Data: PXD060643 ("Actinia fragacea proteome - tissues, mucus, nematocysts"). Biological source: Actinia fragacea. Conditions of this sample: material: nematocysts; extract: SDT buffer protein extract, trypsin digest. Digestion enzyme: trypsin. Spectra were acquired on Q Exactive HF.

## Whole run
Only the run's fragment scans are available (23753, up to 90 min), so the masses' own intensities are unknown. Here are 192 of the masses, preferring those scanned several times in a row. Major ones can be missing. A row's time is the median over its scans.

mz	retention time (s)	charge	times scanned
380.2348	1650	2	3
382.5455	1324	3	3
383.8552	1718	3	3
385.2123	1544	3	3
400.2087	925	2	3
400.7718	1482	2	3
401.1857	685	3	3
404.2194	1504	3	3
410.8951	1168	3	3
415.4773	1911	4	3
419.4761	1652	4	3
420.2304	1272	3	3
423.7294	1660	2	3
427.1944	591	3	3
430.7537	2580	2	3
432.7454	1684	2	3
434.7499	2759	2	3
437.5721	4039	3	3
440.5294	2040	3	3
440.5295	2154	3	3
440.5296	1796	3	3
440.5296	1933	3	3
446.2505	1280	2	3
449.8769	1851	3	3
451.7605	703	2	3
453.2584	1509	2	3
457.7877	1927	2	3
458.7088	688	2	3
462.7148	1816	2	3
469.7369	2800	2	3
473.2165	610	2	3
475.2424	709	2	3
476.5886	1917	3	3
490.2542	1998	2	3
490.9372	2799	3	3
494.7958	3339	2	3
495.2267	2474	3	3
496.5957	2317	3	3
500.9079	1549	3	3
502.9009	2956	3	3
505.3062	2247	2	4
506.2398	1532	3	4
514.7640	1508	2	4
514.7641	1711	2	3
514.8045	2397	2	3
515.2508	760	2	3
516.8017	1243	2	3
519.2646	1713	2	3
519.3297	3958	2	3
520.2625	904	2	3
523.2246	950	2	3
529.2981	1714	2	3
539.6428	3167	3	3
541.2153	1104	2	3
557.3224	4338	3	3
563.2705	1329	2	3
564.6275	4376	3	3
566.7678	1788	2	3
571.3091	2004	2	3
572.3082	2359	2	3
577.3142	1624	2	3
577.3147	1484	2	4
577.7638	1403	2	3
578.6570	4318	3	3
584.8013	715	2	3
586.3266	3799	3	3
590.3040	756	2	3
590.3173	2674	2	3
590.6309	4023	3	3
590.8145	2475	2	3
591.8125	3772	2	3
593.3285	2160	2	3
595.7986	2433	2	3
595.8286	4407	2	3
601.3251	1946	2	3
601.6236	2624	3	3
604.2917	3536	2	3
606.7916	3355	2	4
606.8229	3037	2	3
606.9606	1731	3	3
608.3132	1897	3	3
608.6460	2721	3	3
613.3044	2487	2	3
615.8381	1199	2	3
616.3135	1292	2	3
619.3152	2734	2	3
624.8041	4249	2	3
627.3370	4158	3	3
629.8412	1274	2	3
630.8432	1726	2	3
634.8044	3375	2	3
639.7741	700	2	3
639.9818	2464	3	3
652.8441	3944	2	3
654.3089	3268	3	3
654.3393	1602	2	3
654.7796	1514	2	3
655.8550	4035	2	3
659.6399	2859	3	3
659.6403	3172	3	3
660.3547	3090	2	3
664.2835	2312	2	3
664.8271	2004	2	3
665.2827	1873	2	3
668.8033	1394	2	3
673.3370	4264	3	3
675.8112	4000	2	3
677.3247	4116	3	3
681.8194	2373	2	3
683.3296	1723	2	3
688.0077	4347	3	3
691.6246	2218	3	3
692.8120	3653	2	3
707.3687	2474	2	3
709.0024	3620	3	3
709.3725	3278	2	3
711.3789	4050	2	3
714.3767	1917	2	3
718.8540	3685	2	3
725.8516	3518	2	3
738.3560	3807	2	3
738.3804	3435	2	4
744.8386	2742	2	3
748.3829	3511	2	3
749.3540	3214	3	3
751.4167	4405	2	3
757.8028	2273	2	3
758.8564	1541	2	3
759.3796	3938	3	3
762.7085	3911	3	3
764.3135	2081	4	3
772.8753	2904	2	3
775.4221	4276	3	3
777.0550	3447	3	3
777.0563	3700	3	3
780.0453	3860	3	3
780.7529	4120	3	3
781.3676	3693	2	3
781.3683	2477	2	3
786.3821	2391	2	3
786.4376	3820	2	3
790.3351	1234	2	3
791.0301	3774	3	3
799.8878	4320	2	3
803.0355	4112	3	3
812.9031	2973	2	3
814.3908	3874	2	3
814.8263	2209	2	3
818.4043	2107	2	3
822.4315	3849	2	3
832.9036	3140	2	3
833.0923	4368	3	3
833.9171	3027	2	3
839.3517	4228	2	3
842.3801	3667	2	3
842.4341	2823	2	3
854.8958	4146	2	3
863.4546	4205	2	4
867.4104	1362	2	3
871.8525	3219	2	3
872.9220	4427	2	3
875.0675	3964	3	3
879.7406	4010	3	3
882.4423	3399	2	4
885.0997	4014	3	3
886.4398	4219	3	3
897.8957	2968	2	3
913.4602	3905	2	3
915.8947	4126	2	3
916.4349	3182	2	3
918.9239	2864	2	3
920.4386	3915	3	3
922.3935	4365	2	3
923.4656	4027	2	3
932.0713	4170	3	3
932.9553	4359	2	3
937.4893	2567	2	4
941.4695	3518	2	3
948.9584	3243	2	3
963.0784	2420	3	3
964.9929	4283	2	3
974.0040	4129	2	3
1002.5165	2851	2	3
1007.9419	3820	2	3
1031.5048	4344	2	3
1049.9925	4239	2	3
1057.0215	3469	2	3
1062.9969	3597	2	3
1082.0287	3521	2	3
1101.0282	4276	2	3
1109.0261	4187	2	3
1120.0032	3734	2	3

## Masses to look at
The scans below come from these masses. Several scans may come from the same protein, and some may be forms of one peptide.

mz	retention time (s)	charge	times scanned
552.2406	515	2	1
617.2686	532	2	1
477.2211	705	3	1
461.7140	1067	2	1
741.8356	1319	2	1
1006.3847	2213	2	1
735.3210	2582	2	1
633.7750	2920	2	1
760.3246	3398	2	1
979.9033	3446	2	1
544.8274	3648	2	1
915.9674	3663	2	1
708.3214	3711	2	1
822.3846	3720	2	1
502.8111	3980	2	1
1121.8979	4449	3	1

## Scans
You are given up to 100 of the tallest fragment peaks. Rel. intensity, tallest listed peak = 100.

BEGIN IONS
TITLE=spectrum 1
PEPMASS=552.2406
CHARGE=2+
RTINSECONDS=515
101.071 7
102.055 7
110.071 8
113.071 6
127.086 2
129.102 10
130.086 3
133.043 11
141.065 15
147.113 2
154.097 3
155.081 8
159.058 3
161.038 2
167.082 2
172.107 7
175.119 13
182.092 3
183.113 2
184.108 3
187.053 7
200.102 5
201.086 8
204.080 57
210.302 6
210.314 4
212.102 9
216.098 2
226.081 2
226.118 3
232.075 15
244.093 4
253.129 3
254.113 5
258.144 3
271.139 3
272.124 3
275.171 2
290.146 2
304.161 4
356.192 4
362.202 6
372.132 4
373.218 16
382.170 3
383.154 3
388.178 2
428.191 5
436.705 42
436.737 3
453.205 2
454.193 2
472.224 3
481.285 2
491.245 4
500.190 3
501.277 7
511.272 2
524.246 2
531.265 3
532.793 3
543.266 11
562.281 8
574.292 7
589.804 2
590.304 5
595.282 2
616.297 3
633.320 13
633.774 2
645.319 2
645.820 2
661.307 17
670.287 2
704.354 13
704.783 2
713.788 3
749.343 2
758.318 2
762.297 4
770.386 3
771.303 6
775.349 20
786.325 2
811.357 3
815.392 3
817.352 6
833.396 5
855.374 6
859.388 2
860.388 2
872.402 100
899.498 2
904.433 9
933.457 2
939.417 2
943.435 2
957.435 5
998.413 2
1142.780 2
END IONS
Possible identities:
* C[Carbamidomethyl]APNC[Carbamidomethyl]QPTR [very strong]
Peak labels:
872.40	y7
204.08	a2
436.71	y7²⁺
775.35	y6
661.31	y5
373.22	y3
232.08	b2
175.12	y1
133.04	a1
212.10	internal-PN
101.07	Imm-Q
501.28	y4
855.37	y7-NH3
428.19	y7-NH3²⁺
372.13	internal-PNC[Carbamidomethyl]
356.19	y3-NH3
184.11	internal-PN-CO
500.19	internal-PNC[Carbamidomethyl]Q
472.22	y8²⁺
226.12	internal-QP
388.18	y6²⁺
758.32	y6-NH3
943.44	y8

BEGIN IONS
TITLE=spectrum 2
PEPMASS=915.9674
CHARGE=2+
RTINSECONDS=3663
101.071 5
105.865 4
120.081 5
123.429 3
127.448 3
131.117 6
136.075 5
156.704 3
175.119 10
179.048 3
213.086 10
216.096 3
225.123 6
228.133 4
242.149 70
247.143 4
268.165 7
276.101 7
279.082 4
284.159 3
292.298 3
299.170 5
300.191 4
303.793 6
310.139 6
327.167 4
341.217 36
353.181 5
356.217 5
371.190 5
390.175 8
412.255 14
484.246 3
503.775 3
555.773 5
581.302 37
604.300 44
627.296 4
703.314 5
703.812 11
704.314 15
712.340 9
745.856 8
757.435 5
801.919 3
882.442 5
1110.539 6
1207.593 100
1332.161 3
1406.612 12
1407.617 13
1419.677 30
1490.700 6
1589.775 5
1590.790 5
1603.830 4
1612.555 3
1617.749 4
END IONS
Possible identities:
* IQVAPDPPMGIMPPPDR [very strong]
Peak labels:
1207.59	y11
242.15	b2
604.30	y11²⁺
581.30	y5
341.22	b3
1419.68	y13
412.26	b4
175.12	y1
213.09	internal-PD
712.34	y6
745.86	y14²⁺
268.17	internal-VAP
1490.70	y14
310.14	internal-PDP
1110.54	y10
225.12	b2-NH3
299.17	internal-QVA
101.07	Imm-Q
1590.79	y15 M+1
555.77	y10²⁺
882.44	y8
1589.78	y15
627.30	internal-PPMGIM
228.13	internal-QV
484.25	y4

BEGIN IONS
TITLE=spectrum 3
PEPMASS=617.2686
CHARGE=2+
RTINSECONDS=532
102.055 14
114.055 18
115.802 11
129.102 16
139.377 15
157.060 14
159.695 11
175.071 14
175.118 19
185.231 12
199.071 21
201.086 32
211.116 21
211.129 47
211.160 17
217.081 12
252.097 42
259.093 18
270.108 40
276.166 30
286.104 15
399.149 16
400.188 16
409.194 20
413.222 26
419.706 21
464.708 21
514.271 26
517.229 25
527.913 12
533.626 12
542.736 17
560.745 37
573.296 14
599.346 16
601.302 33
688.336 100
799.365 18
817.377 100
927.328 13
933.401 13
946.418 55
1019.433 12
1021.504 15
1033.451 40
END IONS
Possible identities:
* [Acetyl]-ASSEESSTHTR [very strong]
Peak labels:
817.38	y7
688.34	y6
946.42	y8
1033.45	y9
270.11	b3-H2O
560.75	y10²⁺
601.30	y5
201.09	b2
276.17	y2
514.27	y4
413.22	y3
517.23	y9²⁺
464.71	y8-H2O²⁺
199.07	internal-SE-H2O
409.19	y7²⁺
175.12	y1
259.09	internal-EE
114.06	b1
799.37	y7-H2O
400.19	y7-H2O²⁺
399.15	b4-H2O
102.06	Imm-E
157.06	internal-SS-H2O
175.07	internal-SS
217.08	internal-SE

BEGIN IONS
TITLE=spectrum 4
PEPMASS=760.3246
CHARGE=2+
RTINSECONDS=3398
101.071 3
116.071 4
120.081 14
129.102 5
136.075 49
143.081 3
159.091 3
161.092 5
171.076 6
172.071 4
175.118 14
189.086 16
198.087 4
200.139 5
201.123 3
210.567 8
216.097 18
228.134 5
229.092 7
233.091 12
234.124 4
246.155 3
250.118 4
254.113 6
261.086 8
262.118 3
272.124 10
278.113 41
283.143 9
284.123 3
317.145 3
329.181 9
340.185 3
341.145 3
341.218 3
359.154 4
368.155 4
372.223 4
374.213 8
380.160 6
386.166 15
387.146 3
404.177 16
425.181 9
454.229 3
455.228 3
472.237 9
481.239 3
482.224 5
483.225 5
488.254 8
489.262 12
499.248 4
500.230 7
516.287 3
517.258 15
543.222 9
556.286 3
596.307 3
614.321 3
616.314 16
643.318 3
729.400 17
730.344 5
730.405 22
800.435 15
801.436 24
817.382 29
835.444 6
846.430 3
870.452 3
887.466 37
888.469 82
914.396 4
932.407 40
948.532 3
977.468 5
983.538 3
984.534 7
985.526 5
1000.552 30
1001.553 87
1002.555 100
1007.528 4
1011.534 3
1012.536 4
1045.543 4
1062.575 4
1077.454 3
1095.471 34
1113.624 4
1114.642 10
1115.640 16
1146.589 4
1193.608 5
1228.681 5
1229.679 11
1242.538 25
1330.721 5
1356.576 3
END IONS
Possible identities:
* YNFYDSSSAFYR [very strong]
Peak labels:
136.08	Imm-Y
278.11	b2
932.41	y8
1095.47	y9
817.38	y7
1242.54	y10
175.12	y1
120.08	Imm-F
425.18	b3
261.09	b2-NH3
730.34	y6
250.12	a2
914.40	y8-H2O
643.32	y5
1356.58	y11
556.29	y4
1077.45	y9-H2O

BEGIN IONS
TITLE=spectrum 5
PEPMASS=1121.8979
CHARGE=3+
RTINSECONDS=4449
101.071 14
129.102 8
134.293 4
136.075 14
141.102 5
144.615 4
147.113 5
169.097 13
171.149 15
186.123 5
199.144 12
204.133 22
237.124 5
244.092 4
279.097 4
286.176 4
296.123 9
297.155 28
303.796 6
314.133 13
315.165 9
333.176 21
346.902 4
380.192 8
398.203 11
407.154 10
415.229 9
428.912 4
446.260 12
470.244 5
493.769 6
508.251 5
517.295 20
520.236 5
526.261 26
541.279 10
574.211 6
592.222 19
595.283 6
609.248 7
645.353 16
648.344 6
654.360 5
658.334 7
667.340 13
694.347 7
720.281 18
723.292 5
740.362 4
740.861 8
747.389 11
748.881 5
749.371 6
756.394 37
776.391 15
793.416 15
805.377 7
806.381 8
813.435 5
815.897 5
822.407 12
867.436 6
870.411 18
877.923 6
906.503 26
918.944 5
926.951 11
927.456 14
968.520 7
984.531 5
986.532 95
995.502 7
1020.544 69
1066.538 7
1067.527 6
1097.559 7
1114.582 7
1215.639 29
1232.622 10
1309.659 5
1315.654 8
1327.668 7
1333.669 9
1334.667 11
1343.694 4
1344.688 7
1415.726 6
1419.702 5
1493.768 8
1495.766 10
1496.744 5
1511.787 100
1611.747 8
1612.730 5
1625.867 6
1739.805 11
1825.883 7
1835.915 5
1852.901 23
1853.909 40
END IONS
Possible identities: unidentified

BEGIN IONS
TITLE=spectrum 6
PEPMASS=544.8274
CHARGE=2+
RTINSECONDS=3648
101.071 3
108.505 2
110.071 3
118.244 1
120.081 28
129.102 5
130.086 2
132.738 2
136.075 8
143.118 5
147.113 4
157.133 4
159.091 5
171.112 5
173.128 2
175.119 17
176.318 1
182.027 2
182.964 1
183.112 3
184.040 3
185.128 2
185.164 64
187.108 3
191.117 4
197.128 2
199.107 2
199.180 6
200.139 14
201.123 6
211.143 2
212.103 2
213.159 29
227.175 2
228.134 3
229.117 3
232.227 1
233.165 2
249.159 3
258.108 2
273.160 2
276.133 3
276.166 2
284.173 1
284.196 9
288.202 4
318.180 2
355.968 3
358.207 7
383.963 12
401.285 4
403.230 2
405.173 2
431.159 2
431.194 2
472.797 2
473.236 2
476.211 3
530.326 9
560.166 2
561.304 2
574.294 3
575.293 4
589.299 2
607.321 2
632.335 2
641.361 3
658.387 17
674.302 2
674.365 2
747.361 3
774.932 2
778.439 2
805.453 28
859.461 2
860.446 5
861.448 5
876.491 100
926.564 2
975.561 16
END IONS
Possible identities:
* IVAFQELIR [very strong]
Peak labels:
876.49	y7
185.16	a2
213.16	b2
120.08	Imm-F
805.45	y6
175.12	y1
658.39	y5
975.56	y8
530.33	y4
284.20	b3
199.18	internal-LI-CO
171.11	internal-VA
143.12	internal-VA-CO
401.29	y3
288.20	y2
101.07	Imm-Q
641.36	y5-NH3
476.21	internal-AFQE
276.13	internal-FQ
859.46	y7-NH3
227.18	internal-LI
405.17	internal-FQE
403.23	y6²⁺
318.18	internal-VAF
258.11	internal-QE

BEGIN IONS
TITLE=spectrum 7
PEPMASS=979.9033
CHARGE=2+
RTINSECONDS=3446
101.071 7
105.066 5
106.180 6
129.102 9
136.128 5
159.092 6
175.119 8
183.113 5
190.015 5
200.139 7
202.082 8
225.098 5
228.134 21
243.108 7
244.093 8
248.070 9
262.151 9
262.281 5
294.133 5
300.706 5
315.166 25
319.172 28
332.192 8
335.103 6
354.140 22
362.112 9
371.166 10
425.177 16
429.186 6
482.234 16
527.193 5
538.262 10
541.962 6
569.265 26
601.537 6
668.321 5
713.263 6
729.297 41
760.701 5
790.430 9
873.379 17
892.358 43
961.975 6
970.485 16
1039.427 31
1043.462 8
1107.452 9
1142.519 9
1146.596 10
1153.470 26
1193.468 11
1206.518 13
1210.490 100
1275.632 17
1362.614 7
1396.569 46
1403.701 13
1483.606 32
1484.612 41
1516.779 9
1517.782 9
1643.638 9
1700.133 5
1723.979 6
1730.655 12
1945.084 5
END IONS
Possible identities:
* LTTC[Carbamidomethyl]SWGNFYC[Carbamidomethyl]SYGSR [strong]
Peak labels:
1210.49	y10
1396.57	y11
892.36	y7
729.30	y6
1484.61	y12 M+1
1483.61	y12
1039.43	y8
319.17	y3
569.27	y5
1153.47	y9
482.23	y4
425.18	internal-NFY
1193.47	y10-NH3
248.07	internal-C[Carbamidomethyl]S
262.15	y2
1643.64	y13
175.12	y1
159.09	Imm-W

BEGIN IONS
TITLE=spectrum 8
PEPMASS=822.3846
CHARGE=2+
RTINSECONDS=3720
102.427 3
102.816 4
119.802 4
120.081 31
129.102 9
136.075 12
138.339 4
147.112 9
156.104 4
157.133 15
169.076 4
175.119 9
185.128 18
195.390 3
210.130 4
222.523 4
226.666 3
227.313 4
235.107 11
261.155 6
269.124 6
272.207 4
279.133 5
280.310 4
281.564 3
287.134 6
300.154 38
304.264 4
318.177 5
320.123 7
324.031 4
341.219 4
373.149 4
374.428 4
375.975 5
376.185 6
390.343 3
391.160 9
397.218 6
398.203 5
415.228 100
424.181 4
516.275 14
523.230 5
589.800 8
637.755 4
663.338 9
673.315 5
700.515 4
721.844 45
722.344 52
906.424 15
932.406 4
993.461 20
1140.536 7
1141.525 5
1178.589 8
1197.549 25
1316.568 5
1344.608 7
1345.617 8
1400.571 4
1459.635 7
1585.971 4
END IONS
Possible identities:
* IADFGFSNEFTPGNK [strong]
Peak labels:
415.23	y4
300.15	b3
120.08	Imm-F
1197.55	y11
993.46	y9
185.13	b2
157.13	a2
906.42	y8
516.28	y5
235.11	internal-FS
391.16	internal-NEF
663.34	y6
129.10	y1-H2O
147.11	y1
1345.62	y12 M+1
320.12	internal-DFG
1459.64	y13
1140.54	y10
1344.61	y12
261.16	y2
397.22	y4-H2O
269.12	internal-PGN
398.20	y4-NH3
318.18	y3
373.15	internal-NEF-H2O

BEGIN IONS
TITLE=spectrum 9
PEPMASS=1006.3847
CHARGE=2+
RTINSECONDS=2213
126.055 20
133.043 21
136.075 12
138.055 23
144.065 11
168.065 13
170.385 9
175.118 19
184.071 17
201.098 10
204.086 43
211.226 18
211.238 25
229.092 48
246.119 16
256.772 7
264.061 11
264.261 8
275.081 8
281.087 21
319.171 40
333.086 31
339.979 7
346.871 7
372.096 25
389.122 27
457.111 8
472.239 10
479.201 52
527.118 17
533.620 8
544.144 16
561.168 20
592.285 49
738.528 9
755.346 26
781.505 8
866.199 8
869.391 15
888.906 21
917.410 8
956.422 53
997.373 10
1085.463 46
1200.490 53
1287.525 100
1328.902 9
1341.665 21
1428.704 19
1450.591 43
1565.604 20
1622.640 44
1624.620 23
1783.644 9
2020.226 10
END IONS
Possible identities:
* NDC[Carbamidomethyl]GDYSDESNYLC[Carbamidomethyl]GSR [strong]
Peak labels:
1287.53	y11
1200.49	y10
956.42	y8
479.20	y4
592.29	y5
1085.46	y9
1622.64	y14
1450.59	y12
319.17	y3
333.09	internal-DC[Carbamidomethyl]G
755.35	y6
372.10	b3-H2O
133.04	Imm-C(cam)
1565.60	y13
175.12	y1
544.14	b5-H2O
869.39	y7
136.08	Imm-Y
997.37	precursor-H2O²⁺

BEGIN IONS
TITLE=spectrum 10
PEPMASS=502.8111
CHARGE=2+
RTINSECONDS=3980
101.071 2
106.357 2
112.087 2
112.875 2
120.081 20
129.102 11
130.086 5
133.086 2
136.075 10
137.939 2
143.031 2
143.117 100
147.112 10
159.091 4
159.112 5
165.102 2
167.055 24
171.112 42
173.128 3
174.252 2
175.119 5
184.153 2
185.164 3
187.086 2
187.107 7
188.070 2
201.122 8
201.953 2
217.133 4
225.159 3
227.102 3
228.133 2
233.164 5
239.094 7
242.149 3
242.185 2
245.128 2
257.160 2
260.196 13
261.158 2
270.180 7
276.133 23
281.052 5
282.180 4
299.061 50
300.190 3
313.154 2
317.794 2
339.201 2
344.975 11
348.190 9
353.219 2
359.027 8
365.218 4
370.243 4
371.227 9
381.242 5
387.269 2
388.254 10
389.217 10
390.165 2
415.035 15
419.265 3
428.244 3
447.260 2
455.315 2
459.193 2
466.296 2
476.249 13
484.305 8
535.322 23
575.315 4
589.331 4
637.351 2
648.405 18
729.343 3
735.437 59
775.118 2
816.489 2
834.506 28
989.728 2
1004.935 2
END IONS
Possible identities:
* GIVSLFQIK [very strong]
Peak labels:
143.12	a2
735.44	y6
171.11	b2
834.51	y7
276.13	internal-FQ
535.32	y4
120.08	Imm-F
648.41	y5
476.25	internal-SLFQ
260.20	y2
129.10	y1-H2O
389.22	internal-LFQ
388.25	y3
147.11	y1
348.19	internal-SLF
371.23	y3-NH3
201.12	internal-SL
187.11	internal-VS
270.18	b3
159.11	internal-VS-CO
130.09	y1-NH3
233.16	internal-LF-CO
282.18	internal-IVS-H2O
370.24	y3-H2O
173.13	internal-SL-CO
242.15	internal-QI
300.19	internal-IVS
339.20	b4-H2O
242.19	a3
447.26	internal-VSLF
816.49	y7-H2O
101.07	Imm-Q
261.16	internal-LF

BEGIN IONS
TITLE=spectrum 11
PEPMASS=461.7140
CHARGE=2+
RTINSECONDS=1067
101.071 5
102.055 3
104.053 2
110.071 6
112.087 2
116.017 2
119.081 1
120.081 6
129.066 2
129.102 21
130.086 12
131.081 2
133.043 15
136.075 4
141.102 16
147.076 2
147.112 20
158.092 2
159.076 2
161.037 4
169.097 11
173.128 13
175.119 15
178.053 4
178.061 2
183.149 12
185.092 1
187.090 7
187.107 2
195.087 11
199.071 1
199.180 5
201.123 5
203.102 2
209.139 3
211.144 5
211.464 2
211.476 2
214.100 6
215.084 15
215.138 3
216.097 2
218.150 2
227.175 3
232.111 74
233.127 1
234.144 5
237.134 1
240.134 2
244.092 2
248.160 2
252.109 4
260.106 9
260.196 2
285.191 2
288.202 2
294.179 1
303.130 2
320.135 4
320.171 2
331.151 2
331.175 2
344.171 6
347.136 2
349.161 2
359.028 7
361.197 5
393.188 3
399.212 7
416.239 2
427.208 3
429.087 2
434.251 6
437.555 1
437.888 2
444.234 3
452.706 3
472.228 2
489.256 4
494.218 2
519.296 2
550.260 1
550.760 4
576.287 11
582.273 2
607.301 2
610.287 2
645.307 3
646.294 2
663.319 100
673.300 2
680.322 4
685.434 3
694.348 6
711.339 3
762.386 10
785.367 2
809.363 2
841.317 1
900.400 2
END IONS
Possible identities:
* C[Carbamidomethyl]VSSQWR [very strong]
Peak labels:
663.32	y5
232.11	a2
133.04	a1
175.12	y1
576.29	y4
169.10	internal-VS-H2O
762.39	y6
260.11	b2
344.17	y2-NH3
361.20	y2
101.07	Imm-Q
489.26	y3
452.71	precursor-H2O²⁺
645.31	y5-H2O
472.23	y3-NH3
347.14	b3
158.09	y1-NH3
646.29	y5-NH3
303.13	internal-SSQ
187.11	internal-VS
216.10	internal-SQ
112.09	Imm-R-NH3

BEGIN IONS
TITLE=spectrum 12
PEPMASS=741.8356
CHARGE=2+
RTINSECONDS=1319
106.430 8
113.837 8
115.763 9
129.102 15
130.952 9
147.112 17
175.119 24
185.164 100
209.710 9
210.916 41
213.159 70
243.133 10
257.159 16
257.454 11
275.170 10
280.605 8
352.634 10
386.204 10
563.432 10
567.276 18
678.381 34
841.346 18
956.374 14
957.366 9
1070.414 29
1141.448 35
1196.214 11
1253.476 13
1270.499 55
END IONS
Possible identities:
* VLEANDC[Carbamidomethyl]NYEQK [strong]
Peak labels:
185.16	a2
213.16	b2
1270.50	y10
1141.45	y9
1070.41	y8
567.28	y4
841.35	y6
147.11	y1
257.16	y2-H2O
129.10	y1-H2O
956.37	y7
1253.48	y10-NH3
243.13	internal-LE
386.20	y3-H2O
275.17	y2

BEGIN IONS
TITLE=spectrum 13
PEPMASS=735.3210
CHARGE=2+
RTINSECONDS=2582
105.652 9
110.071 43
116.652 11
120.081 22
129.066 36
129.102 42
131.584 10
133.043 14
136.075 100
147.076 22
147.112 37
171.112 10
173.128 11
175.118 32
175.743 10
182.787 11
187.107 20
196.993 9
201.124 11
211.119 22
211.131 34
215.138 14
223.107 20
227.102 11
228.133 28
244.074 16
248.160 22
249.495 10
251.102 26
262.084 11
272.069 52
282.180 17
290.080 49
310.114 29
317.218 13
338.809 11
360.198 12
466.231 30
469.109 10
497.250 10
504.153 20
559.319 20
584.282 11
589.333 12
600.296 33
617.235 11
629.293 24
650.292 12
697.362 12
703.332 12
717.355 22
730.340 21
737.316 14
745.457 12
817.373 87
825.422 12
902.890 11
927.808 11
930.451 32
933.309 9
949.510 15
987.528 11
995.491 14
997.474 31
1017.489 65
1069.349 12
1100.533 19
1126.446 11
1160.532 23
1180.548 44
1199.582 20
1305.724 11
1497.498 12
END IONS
Possible identities:
* EC[Carbamidomethyl]YSLSTYSMTK [very strong]
Peak labels:
136.08	Imm-Y
817.37	y7
1017.49	y9
272.07	b2-H2O
290.08	b2
1180.55	y10
129.10	y1-H2O
147.11	y1
930.45	y8
466.23	y4
629.29	y5
248.16	y2
730.34	y6
133.04	Imm-C(cam)
262.08	a2

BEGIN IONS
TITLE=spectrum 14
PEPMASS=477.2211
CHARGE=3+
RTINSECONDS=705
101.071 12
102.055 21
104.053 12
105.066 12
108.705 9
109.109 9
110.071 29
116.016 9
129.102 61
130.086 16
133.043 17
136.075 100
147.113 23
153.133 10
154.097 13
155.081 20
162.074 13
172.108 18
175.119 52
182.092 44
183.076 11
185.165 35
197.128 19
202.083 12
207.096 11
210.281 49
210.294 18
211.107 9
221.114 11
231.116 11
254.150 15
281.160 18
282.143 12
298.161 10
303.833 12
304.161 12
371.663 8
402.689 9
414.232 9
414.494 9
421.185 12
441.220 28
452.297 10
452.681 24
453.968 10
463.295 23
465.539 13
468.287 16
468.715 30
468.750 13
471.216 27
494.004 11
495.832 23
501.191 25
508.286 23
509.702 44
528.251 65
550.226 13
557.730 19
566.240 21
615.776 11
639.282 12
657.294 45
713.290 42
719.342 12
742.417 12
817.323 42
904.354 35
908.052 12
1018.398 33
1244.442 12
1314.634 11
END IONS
Possible identities:
* QAVINSC[Carbamidomethyl]ESHER [very strong]
Peak labels:
528.25	y4
175.12	y1
657.29	y5
509.70	y8²⁺
182.09	b2-H2O
817.32	y6
904.35	y7
1018.40	y8
110.07	Imm-H
441.22	y3
471.22	precursor-H2O³⁺
501.19	y8-NH3²⁺
452.68	y7²⁺
508.29	b5-H2O
102.06	Imm-E
566.24	y9²⁺
557.73	y9-NH3²⁺
172.11	a2
281.16	b3-H2O
133.04	Imm-C(cam)
101.07	a1
304.16	y2
202.08	internal-NS
639.28	y5-H2O
282.14	b3-NH3
183.08	b2-NH3
615.78	y10²⁺
221.11	y3²⁺
414.23	internal-VINS

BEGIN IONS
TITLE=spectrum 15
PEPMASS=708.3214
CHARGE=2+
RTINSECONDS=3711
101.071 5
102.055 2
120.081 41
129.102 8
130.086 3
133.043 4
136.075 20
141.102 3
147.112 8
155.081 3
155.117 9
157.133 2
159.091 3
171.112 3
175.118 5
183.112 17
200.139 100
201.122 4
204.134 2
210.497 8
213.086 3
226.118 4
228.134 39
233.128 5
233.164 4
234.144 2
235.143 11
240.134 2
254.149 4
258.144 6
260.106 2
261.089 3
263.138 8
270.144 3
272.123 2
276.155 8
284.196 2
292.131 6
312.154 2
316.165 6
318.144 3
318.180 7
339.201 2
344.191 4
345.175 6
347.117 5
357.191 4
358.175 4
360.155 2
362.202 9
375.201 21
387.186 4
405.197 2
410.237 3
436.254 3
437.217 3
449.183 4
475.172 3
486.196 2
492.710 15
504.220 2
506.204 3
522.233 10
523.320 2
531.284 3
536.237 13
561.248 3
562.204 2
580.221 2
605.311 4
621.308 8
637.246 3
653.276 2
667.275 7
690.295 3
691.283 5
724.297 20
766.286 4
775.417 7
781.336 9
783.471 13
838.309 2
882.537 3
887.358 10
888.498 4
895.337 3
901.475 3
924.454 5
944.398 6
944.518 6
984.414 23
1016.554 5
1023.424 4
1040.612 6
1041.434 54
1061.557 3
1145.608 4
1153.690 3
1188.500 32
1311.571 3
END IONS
Possible identities:
* NLFGPYGMMEEK [very strong]
Peak labels:
200.14	a2
1041.43	y9
120.08	Imm-F
228.13	b2
1188.50	y10
984.41	y8
375.20	b3
724.30	y6
136.08	Imm-Y
492.71	y8²⁺
536.24	y4
887.36	y7
147.11	y1
129.10	y1-H2O
276.16	y2
318.18	internal-LFG
667.28	y5
258.14	y2-H2O
357.19	b3-H2O
449.18	internal-PYGM
358.18	b3-NH3
387.19	y3-H2O
1023.42	y9-H2O
130.09	y1-NH3
155.08	internal-GP
261.09	internal-ME
318.14	internal-GPY
405.20	y3
580.22	internal-PYGMM
102.06	Imm-E

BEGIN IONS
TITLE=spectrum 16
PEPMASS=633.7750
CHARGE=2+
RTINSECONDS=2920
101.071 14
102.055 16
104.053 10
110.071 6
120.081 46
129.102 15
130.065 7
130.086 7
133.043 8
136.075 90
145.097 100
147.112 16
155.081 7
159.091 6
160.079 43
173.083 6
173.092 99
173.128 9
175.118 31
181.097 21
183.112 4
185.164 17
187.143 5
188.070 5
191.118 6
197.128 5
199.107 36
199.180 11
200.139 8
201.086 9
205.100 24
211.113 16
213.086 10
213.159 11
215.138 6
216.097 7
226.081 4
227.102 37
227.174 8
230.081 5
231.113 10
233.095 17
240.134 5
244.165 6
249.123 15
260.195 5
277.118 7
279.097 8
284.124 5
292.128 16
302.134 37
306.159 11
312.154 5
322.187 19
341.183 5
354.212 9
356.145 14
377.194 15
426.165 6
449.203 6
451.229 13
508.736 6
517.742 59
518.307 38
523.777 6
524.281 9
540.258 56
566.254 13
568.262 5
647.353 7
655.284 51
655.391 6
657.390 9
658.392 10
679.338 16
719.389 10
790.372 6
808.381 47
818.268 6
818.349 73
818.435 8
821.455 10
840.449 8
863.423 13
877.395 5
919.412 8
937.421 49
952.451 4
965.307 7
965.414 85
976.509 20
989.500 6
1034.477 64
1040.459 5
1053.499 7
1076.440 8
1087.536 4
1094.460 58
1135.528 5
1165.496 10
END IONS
Possible identities:
* TAEFYDYAMR [very strong]
Peak labels:
145.10	a2
173.09	b2
136.08	Imm-Y
965.41	y7
818.35	y6
1094.46	y8
540.26	y4
655.28	y5
120.08	Imm-F
302.13	b3
175.12	y1
102.06	Imm-E
249.12	internal-EF-CO
377.19	y3
306.16	y2
1165.50	y9
104.05	Imm-M
201.09	internal-AE
1076.44	y8-H2O
279.10	internal-YD
155.08	b2-H2O
277.12	internal-EF
449.20	b4
426.17	internal-FYD
284.12	b3-H2O

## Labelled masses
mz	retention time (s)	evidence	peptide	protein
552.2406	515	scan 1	C[Carbamidomethyl]APNC[Carbamidomethyl]QPTR	Uncharacterized protein LOC116290940 isoform X2 (A0A6P8HMQ2)
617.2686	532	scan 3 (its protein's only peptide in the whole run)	[Acetyl]-ASSEESSTHTR	Krueppel-like factor 3 isoform X1 (A0A6P8H2P6) (rests on one peptide)
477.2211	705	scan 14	QAVINSC[Carbamidomethyl]ESHER	Uncharacterized protein LOC116290940 isoform X2 (A0A6P8HMQ2)
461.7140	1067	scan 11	C[Carbamidomethyl]VSSQWR	Prolow-density lipoprotein receptor-related protein 1-like (A0A6P8HK20)
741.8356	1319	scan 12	VLEANDC[Carbamidomethyl]NYEQK	MAP/microtubule affinity-regulating kinase 3 (A0A6P8I7X4)
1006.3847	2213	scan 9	NDC[Carbamidomethyl]GDYSDESNYLC[Carbamidomethyl]GSR	Prolow-density lipoprotein receptor-related protein 1-like (A0A6P8HK20)
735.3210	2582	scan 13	EC[Carbamidomethyl]YSLSTYSMTK	Uncharacterized protein LOC116290940 isoform X2 (A0A6P8HMQ2)
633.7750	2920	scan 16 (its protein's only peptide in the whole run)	TAEFYDYAMR	Uncharacterized protein LOC116306027 (A0A6P8J2N0) (rests on one peptide)
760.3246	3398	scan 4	YNFYDSSSAFYR	Uncharacterized protein LOC116290940 isoform X2 (A0A6P8HMQ2)
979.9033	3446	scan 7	LTTC[Carbamidomethyl]SWGNFYC[Carbamidomethyl]SYGSR	Prolow-density lipoprotein receptor-related protein 1-like (A0A6P8HK20)
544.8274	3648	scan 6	IVAFQELIR	Uncharacterized protein LOC116290940 isoform X2 (A0A6P8HMQ2)
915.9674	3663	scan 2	IQVAPDPPMGIMPPPDR	Far upstream element-binding protein 3-like isoform X1 (A0A6P8H924)
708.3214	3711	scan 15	NLFGPYGMMEEK	Uncharacterized protein LOC116290940 isoform X2 (A0A6P8HMQ2)
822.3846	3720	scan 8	IADFGFSNEFTPGNK	MAP/microtubule affinity-regulating kinase 3 (A0A6P8I7X4)
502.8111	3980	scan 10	GIVSLFQIK	Uncharacterized protein LOC116290940 isoform X2 (A0A6P8HMQ2)
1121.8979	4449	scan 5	no label	-

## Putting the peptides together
- Scans 1, 4, 6, 10, 13, 14 and 15: 7 peptides of Uncharacterized protein LOC116290940 isoform X2 (LOC116290940, A0A6P8HMQ2, Actinia tenebrosa). These scans cover residues 167-175, 277-288, 609-617, 751-762, 917-928, 979-990 and 1692-1700 of its 1763 residues.
- Scans 7, 9 and 11: 3 peptides of Prolow-density lipoprotein receptor-related protein 1-like (LOC116293445, A0A6P8HK20, Actinia tenebrosa). These scans cover residues 638-660 and 705-721 of its 931 residues.
- Scans 8 and 12: 2 peptides of MAP/microtubule affinity-regulating kinase 3 (LOC116299598, A0A6P8I7X4, Actinia tenebrosa). These scans cover residues 215-229 and 771-782 of its 842 residues.